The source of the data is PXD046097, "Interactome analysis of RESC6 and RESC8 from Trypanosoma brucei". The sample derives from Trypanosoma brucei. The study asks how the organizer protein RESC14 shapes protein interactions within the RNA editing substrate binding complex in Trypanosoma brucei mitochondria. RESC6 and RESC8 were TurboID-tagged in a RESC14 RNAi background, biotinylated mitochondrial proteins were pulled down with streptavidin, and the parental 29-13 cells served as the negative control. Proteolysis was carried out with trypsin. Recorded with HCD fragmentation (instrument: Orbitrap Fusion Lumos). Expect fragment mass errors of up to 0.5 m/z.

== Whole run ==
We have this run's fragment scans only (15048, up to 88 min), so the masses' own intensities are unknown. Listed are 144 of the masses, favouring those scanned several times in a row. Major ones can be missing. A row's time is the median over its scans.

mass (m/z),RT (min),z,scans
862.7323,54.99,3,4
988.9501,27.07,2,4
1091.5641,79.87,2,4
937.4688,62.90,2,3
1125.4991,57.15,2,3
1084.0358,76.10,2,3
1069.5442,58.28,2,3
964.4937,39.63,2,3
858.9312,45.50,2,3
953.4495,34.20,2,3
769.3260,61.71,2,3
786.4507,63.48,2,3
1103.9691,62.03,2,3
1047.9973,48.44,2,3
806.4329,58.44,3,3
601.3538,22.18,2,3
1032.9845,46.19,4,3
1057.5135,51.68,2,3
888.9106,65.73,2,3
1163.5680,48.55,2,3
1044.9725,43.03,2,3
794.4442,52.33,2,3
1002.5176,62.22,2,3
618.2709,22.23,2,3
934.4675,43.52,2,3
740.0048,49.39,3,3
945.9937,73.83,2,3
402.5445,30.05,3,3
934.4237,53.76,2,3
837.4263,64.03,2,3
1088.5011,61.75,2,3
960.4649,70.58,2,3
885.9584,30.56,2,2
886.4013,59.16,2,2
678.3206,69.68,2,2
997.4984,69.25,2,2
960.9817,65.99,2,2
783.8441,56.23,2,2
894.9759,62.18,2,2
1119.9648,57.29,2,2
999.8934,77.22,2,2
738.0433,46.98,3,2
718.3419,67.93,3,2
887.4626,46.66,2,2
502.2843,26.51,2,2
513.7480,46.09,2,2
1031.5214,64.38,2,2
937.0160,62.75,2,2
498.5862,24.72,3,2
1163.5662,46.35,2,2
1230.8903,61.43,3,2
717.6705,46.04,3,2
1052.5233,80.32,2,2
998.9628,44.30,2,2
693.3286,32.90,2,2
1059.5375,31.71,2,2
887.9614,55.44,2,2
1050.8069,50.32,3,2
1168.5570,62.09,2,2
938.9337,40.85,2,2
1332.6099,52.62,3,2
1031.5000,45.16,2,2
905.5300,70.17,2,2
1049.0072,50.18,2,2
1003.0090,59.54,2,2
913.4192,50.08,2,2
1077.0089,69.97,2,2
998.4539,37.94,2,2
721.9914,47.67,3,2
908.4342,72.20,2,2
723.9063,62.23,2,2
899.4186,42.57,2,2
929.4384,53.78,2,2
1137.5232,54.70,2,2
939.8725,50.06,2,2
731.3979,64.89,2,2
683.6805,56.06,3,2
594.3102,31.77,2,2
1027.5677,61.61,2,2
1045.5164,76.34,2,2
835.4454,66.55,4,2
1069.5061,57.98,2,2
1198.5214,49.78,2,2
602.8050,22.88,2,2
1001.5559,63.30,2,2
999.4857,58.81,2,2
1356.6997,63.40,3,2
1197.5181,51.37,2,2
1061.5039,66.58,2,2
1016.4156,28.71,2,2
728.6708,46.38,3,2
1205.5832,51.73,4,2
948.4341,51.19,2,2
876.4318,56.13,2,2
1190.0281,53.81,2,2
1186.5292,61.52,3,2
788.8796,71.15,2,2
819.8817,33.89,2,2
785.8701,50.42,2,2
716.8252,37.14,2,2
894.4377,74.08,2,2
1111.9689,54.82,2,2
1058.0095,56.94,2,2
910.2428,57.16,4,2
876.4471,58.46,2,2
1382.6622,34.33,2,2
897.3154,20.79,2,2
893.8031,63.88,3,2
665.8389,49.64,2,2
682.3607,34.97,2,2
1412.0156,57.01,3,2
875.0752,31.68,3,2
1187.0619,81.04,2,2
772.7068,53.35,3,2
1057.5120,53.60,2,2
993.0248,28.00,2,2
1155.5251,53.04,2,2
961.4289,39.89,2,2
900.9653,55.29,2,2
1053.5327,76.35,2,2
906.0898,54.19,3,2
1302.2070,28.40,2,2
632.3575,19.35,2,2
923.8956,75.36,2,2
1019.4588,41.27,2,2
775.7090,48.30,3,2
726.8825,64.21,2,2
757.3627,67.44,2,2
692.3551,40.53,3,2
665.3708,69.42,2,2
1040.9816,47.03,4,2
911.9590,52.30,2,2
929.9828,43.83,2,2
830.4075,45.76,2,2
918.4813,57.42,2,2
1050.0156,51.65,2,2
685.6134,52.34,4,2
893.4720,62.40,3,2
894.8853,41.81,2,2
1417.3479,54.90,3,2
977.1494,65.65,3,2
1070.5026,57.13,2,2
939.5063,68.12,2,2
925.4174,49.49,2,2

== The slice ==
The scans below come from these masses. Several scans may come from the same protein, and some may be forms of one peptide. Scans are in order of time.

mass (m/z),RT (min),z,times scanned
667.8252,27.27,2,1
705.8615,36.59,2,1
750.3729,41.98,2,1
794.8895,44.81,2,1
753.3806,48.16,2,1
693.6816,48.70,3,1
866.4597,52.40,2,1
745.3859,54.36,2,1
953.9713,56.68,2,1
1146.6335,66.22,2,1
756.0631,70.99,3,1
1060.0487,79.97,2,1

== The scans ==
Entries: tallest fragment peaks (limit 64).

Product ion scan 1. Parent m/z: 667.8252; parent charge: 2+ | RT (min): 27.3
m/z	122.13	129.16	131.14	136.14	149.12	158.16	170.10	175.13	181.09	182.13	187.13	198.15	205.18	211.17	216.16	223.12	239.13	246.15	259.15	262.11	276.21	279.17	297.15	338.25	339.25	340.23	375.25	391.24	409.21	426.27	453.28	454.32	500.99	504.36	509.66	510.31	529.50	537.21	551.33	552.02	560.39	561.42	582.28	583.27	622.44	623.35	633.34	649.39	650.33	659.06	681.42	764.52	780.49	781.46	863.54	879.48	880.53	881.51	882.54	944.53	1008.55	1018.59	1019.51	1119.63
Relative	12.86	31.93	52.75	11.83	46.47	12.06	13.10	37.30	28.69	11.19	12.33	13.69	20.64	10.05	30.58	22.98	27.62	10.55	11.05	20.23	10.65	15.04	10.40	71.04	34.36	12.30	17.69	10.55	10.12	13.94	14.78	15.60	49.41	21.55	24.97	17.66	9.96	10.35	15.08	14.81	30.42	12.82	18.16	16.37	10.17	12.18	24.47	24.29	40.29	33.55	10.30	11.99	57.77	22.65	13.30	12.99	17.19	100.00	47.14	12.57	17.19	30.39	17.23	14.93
Ions assigned:
ion	m/z
y1-NH3	158.16
y1	175.13
b2-H2O	198.15
b2	216.16
y2	276.21
y3	375.25
a4	426.27
b4	454.32
y4	504.36
b5-H2O	537.21
y9 2+	560.39
y5	633.34
p-H2O 2+	659.06
y6	780.49
y6 iso1	781.46
y7	881.51
y7 iso1	882.54
y8	1018.59
y8 iso1	1019.51
y9	1119.63
Best match: TNTHTFEEVTR, 99%
Source protein: Amino acid transporter, putative (Tb08.28A12.320, Q57WK0)

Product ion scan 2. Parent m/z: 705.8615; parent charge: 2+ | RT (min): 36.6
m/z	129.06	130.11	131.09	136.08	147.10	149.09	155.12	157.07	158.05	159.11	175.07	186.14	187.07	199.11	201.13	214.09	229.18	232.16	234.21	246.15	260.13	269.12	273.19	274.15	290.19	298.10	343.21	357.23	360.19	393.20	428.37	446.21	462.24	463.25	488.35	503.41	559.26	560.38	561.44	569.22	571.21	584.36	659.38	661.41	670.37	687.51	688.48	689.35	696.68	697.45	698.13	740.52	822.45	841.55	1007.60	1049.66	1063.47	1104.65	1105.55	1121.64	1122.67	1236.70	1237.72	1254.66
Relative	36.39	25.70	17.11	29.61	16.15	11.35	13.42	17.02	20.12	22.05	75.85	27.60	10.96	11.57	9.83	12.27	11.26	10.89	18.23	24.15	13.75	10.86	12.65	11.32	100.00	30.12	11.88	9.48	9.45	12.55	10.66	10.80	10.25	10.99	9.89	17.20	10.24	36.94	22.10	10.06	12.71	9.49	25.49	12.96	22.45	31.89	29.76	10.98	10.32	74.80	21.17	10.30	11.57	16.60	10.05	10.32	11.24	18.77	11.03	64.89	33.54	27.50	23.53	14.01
Ions assigned:
ion	m/z
a1	129.06
y1-H2O	157.07
y1-NH3	158.05
y1	175.07
b2-NH3	269.12
y2-NH3	273.19
y2	290.19
b3	357.23
b5	584.36
b9-NH3	1104.65
b9-NH3 iso1	1105.55
b9	1121.64
b9 iso1	1122.67
b10	1236.70
b10 iso1	1237.72
y10	1254.66
Best match: REAINFFKDDR, 99%
Source protein: 3-methylcrotonyl-CoA carboxylase, putative (Tb08.10K10.840, Q57YQ4)

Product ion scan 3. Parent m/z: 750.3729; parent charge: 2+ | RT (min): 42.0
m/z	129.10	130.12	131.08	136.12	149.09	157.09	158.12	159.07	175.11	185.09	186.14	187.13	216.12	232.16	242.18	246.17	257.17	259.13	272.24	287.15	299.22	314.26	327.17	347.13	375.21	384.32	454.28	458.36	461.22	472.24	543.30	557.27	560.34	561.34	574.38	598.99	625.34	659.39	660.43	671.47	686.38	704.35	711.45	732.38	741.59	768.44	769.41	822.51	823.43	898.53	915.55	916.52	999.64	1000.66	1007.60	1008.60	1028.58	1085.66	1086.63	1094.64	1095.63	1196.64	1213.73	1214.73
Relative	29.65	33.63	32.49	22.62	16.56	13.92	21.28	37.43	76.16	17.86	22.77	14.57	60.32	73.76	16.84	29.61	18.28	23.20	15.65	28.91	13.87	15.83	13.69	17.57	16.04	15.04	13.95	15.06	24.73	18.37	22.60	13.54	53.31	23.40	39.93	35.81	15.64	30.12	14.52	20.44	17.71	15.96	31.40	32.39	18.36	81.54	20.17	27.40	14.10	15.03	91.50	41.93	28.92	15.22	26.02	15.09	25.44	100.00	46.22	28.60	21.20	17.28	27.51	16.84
Ions assigned:
ion	m/z
y1-H2O	157.09
y1-NH3	158.12
b2	159.07
y1	175.11
b3	216.12
y2	232.16
a4	259.13
b4	287.15
y3	347.13
b6-H2O	454.28
y8 2+	458.36
y4	461.22
b6	472.24
y10 2+	543.30
y5-NH3	557.27
y5	574.38
y13 2+	671.47
y6	711.45
b8	732.38
p-H2O 2+	741.59
y7	768.44
y7 iso1	769.41
a10 or y8-NH3	898.53
y8	915.55
y8 iso1	916.52
y9	1028.58
y10	1085.66
y10 iso1	1086.63
y11-NH3	1196.64
y11	1213.73
y11 iso1	1214.73
Best match: SAGAQGLFGHLNDGR, 99%
Source protein: fructose-bisphosphatase (Tb09.211.0540, Q38EA4)

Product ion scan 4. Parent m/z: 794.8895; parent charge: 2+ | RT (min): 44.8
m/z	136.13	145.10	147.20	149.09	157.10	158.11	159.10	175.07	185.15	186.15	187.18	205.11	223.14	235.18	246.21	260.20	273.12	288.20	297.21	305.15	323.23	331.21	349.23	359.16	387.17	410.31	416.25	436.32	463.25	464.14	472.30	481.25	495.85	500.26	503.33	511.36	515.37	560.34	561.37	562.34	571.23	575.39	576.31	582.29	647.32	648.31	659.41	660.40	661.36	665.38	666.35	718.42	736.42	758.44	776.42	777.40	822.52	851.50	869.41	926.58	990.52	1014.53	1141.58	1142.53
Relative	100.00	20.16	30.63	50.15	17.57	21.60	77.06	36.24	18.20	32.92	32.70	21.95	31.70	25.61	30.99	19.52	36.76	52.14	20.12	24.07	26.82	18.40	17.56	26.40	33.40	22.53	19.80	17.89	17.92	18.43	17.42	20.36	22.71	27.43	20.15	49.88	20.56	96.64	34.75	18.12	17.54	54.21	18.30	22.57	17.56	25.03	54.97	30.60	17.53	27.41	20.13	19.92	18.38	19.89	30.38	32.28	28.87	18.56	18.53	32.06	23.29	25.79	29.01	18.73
Ions assigned:
ion	m/z
immonium Y	136.13
a2	145.10
y1	147.20
a3	260.20
b3	288.20
y3	331.21
a4	359.16
b4	387.17
a5	472.30
y8 2+	495.85
b5	500.26
y5	575.39
y5 iso1	576.31
b7-H2O	718.42
b7	736.42
y8	990.52
b9	1014.53
Best match: GDDVLVHYDPM(+15.99)IAK, 95%
Source protein: 3-methylcrotonyl-CoA carboxylase, putative (Tb08.10K10.840, Q57YQ4)

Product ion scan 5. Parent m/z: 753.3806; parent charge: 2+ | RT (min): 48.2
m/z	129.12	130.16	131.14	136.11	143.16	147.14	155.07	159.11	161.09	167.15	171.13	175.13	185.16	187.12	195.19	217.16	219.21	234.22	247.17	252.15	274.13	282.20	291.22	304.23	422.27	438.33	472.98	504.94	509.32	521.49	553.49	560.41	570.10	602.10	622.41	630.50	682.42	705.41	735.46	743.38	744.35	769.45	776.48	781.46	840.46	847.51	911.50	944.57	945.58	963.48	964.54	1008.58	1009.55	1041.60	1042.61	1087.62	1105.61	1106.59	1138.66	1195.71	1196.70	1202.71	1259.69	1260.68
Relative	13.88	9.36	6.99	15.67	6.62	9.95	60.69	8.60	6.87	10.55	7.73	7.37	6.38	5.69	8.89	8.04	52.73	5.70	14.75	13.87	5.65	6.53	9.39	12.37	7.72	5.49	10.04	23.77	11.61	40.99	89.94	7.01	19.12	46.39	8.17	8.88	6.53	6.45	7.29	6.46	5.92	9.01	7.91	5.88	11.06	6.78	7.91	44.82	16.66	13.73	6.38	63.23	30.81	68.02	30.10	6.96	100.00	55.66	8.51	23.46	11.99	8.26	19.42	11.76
Ions assigned:
ion	m/z
y1-H2O	129.12
y1	147.14
y2-NH3	217.16
a2	219.21
y2	234.22
b2	247.17
y3-NH3	274.13
y3	291.22
b3	304.23
y4	422.27
y10 2+	504.94
y5	509.32
y11 2+	553.49
y12 2+	602.10
y6	622.41
y13 2+	630.50
y7	769.45
y8	840.46
y9	911.50
y10	1008.58
y10 iso1	1009.55
y11-H2O	1087.62
y11	1105.61
y11 iso1	1106.59
y12	1202.71
y13	1259.69
y13 iso1	1260.68
Best match: FVGPPPAAM(+15.99)LSMGSK, 98%
Source protein: 3-methylcrotonyl-CoA carboxylase, putative (Tb08.10K10.840, Q57YQ4)

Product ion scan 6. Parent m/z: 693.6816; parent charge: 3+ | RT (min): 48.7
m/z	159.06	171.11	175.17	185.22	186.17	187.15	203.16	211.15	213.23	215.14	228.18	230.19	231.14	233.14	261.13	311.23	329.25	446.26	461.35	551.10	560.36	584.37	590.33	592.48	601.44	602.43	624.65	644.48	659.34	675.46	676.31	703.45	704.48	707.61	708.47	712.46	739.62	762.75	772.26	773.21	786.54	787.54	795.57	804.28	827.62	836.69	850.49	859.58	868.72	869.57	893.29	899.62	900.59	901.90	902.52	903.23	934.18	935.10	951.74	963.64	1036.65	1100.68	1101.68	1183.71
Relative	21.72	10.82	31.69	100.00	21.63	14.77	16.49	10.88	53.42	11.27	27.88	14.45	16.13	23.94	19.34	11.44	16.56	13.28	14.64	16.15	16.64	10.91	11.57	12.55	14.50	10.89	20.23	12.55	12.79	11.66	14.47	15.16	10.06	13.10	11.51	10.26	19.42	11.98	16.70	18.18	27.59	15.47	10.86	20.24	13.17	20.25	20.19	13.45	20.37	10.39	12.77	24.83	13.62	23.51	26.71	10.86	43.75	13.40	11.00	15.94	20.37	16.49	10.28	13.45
Ions assigned:
ion	m/z
y1	175.17
a2	185.22
b2	213.23
y4	461.35
y9 2+	551.10
b5-H2O	584.37
y5	590.33
y10 2+	624.65
y6 or b6	703.45
y12 2+	739.62
y7	850.49
y14 2+	868.72
y15 2+	934.18
y8	963.64
y9	1100.68
y9 iso1	1101.68
Best match: IVMEETEFHLM(+15.99)LESAKR, 99%
Source protein: 3-methylcrotonyl-CoA carboxylase, putative (Tb08.10K10.840, Q57YQ4)

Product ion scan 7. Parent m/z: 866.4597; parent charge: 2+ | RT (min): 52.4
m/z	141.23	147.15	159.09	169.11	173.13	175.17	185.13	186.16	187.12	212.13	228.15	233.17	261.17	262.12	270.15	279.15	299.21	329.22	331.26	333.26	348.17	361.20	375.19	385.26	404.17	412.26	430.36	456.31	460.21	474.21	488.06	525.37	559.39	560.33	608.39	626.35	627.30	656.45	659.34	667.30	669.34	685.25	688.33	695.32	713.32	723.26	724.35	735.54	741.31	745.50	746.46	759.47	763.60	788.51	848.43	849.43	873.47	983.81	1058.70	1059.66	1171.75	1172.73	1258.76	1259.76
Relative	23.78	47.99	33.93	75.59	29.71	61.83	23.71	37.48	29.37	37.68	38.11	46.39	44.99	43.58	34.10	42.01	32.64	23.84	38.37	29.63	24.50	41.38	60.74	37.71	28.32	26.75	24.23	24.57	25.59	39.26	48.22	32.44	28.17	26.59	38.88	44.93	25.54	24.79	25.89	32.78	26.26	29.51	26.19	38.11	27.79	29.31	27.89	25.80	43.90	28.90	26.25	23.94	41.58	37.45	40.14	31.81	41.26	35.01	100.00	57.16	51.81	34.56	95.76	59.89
Ions assigned:
ion	m/z
y1	175.17
a2	233.17
b2	261.17
y3	361.20
b3	375.19
b4-H2O	456.31
y4	460.21
b4	474.21
y5	559.39
b6-H2O	656.45
y6	688.33
b7-H2O	713.32
y8	873.47
y10	1058.70
y10 iso1	1059.66
y11	1171.75
y11 iso1	1172.73
y12	1258.76
y12 iso1	1259.76
Best match: LFNVSLGQGQEVVADR, 99%
Source protein: Dynein heavy chain, putative (Tb11.02.0760, Q386I6)

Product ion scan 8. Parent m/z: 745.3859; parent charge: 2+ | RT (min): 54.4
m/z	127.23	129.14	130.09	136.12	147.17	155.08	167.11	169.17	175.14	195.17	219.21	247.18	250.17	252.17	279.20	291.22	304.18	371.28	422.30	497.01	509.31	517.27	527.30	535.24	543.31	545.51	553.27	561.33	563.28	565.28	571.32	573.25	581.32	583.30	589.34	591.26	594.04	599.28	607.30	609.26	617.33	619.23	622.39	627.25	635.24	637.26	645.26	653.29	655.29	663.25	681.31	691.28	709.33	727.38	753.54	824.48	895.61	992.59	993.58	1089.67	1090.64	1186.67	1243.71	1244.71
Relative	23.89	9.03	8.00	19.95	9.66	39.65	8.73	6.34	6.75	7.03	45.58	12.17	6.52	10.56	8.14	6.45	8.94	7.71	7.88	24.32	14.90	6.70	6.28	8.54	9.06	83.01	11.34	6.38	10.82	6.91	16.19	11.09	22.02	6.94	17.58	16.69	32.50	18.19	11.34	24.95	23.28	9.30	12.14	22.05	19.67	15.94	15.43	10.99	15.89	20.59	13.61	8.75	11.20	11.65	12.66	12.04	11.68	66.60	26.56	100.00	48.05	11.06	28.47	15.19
Against scan 5, this peptide measures about 15.99 Da lighter. Recurring here: that scan's b2, b3, y1, y3, y4, y5 and y6. Moved by the same mass, divided by the ion's charge: scan 5's y7 to 753.54, y8 to 824.48, y9 to 895.61, y10 to 992.59, y10 2+ to 497.01.
Ions assigned:
ion	m/z
y1-H2O	129.14
y1	147.17
a2	219.21
b2	247.18
y3	291.22
b3	304.18
y4	422.30
y10 2+	497.01
y5	509.31
y11 2+	545.51
y12 2+	594.04
y6	622.39
y7	753.54
y8	824.48
y9	895.61
y10	992.59
y10 iso1	993.58
y11	1089.67
y11 iso1	1090.64
y12	1186.67
y13	1243.71
y13 iso1	1244.71
Best match: FVGPPPAAMLSMGSK, 99%
Source protein: 3-methylcrotonyl-CoA carboxylase, putative (Tb08.10K10.840, Q57YQ4)

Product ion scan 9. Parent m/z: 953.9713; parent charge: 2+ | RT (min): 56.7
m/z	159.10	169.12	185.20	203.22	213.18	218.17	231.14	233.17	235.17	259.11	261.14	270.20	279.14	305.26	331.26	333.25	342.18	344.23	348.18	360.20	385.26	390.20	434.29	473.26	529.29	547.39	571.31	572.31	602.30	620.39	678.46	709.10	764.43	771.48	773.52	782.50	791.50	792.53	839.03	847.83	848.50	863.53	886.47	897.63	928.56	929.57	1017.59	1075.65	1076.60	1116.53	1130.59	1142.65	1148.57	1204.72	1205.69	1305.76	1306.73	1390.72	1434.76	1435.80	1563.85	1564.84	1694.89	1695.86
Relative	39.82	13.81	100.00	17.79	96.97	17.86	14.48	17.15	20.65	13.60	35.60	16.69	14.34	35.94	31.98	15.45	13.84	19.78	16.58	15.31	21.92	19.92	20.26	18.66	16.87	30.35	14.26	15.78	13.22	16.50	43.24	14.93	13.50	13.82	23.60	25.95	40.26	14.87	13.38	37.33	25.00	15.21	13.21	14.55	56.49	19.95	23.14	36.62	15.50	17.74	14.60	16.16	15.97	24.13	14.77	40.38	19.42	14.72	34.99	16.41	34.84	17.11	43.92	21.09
Relative to scan 6, this peptide measures about 172.09 Da lighter. Shared peaks include scan 6's b2. Shifted by that mass, divided by the ion's charge: scan 6's y7 to 678.46 (y6 here), y8 to 791.50 (y7 here), y9 to 928.56 (y8 here), y14 2+ to 782.50 (y13 2+ here), y15 2+ to 847.83 (y14 2+ here).
Ions assigned:
ion	m/z
a2	185.20
b2	213.18
y2	218.17
y3	305.26
b3	344.23
y4	434.29
b4	473.26
y5-H2O or y9-H2O 2+	529.29
y5	547.39
b5	602.30
y6	678.46
y12-H2O 2+	709.10
y7-H2O or y13-H2O 2+	773.52
y13 2+	782.50
y7	791.50
y7 iso1	792.53
y14-H2O 2+	839.03
y14 2+	847.83
y15 2+	897.63
y8	928.56
y8 iso1	929.57
y9	1075.65
y9 iso1	1076.60
b9	1116.53
y10	1204.72
y10 iso1	1205.69
y11	1305.76
y11 iso1	1306.73
y12	1434.76
y12 iso1	1435.80
y13	1563.85
y13 iso1	1564.84
y14	1694.89
y14 iso1	1695.86
Best match: IVMEETEFHLMLESAK, 99%
Source protein: 3-methylcrotonyl-CoA carboxylase, putative (Tb08.10K10.840, Q57YQ4)

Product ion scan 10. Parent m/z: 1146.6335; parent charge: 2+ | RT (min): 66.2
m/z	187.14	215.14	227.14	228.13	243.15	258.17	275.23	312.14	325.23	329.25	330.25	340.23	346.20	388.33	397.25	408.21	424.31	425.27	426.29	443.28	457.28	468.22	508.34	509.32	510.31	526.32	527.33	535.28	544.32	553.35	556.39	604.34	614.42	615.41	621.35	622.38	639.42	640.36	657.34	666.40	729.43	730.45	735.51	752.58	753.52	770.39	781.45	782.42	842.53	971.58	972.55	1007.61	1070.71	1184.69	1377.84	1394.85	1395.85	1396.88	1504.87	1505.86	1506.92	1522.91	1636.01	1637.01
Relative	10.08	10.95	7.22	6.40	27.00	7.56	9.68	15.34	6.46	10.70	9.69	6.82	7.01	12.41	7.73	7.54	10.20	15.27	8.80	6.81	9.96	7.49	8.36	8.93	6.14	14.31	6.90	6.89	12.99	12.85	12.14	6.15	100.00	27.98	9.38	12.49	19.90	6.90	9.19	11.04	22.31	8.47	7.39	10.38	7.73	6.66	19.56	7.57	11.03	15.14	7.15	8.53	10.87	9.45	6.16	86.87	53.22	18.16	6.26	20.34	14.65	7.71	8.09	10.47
Ions assigned: nothing assigned
Best match: no confident match

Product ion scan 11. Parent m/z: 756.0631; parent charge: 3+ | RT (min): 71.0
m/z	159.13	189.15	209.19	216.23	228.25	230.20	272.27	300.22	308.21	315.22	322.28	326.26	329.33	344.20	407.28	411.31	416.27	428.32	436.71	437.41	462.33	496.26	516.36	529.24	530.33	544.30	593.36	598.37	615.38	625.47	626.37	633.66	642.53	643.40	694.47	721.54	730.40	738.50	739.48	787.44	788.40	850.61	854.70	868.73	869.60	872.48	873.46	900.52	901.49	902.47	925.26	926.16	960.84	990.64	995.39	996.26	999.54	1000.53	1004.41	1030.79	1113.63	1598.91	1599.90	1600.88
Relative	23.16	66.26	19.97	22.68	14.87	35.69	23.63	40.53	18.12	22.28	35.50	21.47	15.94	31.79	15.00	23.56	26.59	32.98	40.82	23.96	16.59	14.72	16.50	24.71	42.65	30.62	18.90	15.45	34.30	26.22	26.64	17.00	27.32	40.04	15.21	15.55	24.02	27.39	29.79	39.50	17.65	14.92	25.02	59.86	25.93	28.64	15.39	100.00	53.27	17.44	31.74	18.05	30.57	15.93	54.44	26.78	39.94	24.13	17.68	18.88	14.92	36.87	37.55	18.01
Ions assigned:
ion	m/z
y2	189.15
b2	308.21
y4-H2O	329.33
b3	407.28
a4	516.36
b4	544.30
b5	615.38
y14-H2O 2+	625.47
b13-H2O 2+	642.53
y8-H2O	721.54
b6	730.40
y8	739.48
b7	787.44
b7 iso1	788.40
b17 2+	868.73
a8	872.48
b8	900.52
b8 iso1	901.49
b18 2+	925.26
b19 2+	960.84
b9	999.54
b9 iso1	1000.53
b20 2+	1004.41
b21-H2O 2+	1030.79
b11	1113.63
b16	1598.91
b16 iso1	1599.90
Best match: FC(+57.02)VHADGIVGGSTLLAHIASAAV, 99%
Source protein: 3-methylcrotonyl-CoA carboxylase, putative (Tb08.10K10.840, Q57YQ4)

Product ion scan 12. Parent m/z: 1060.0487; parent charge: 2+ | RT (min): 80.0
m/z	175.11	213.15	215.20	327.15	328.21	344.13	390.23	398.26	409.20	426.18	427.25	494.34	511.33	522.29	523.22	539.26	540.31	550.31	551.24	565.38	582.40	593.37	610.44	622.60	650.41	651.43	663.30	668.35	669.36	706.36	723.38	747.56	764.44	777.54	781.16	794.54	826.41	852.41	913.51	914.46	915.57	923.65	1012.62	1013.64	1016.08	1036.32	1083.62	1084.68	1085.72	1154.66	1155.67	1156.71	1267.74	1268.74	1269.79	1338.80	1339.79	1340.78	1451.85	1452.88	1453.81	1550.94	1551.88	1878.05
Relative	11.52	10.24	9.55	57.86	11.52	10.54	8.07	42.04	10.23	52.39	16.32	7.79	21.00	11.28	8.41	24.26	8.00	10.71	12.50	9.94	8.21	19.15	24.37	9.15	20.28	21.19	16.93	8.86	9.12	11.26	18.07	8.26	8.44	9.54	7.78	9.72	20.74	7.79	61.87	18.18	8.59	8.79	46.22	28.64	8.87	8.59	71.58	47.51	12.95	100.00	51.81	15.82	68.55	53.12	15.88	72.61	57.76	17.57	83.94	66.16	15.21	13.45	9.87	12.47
Ions assigned:
ion	m/z
y1	175.11
a2	215.20
y3	390.23
y4	550.31
b5-H2O	551.24
b6-H2O	650.41
b6-NH3	651.43
y5	663.30
b6	668.35
b7-NH3	764.44
y6	826.41
b8	852.41
y7	913.51
y7 iso1	914.46
y8	1012.62
y8 iso1	1013.64
y9	1083.62
y9 iso1	1084.68
y10	1154.66
y10 iso1	1155.67
y11	1267.74
y11 iso1	1268.74
y12	1338.80
y12 iso1	1339.79
y13	1451.85
y13 iso1	1452.88
y14	1550.94
Best match: EIPN(+0.98)NVLALAAVSYLC(+57.02)SQR, 55%; or EIPNN(+0.98)VLALAAVSYLC(+57.02)SQR, 40%
Source protein: 3-methylcrotonyl-CoA carboxylase, putative (Tb08.10K10.840, Q57YQ4)

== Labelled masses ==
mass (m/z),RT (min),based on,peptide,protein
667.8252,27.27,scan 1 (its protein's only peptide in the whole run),TNTHTFEEVTR,Tb08.28A12.320 (rests on one peptide)
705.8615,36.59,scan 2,REAINFFKDDR,Tb08.10K10.840
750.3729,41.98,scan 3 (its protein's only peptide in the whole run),SAGAQGLFGHLNDGR,fructose-bisphosphatase (Q38EA4) (rests on one peptide)
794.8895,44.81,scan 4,GDDVLVHYDPM(+15.99)IAK,Tb08.10K10.840
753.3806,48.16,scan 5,FVGPPPAAM(+15.99)LSMGSK,Tb08.10K10.840
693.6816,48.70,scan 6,IVMEETEFHLM(+15.99)LESAKR,Tb08.10K10.840
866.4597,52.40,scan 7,LFNVSLGQGQEVVADR,"Dynein heavy chain, putative (Q386I6)"
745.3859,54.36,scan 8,FVGPPPAAMLSMGSK,Tb08.10K10.840
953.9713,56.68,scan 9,IVMEETEFHLMLESAK,Tb08.10K10.840
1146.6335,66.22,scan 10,unassigned,-
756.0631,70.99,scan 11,FC(+57.02)VHADGIVGGSTLLAHIASAAV,Tb08.10K10.840
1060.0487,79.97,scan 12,EIPN(+0.98)NVLALAAVSYLC(+57.02)SQR (site uncertain),Tb08.10K10.840

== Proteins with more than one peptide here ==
- Scans 2, 4, 5, 6, 8, 9, 11 and 12: 7 peptides of 3-methylcrotonyl-CoA carboxylase, putative (Tb08.10K10.840, Q57YQ4). These scans cover residues 112-126, 180-206, 396-409, 474-492 and 656-678 of its 678 residues.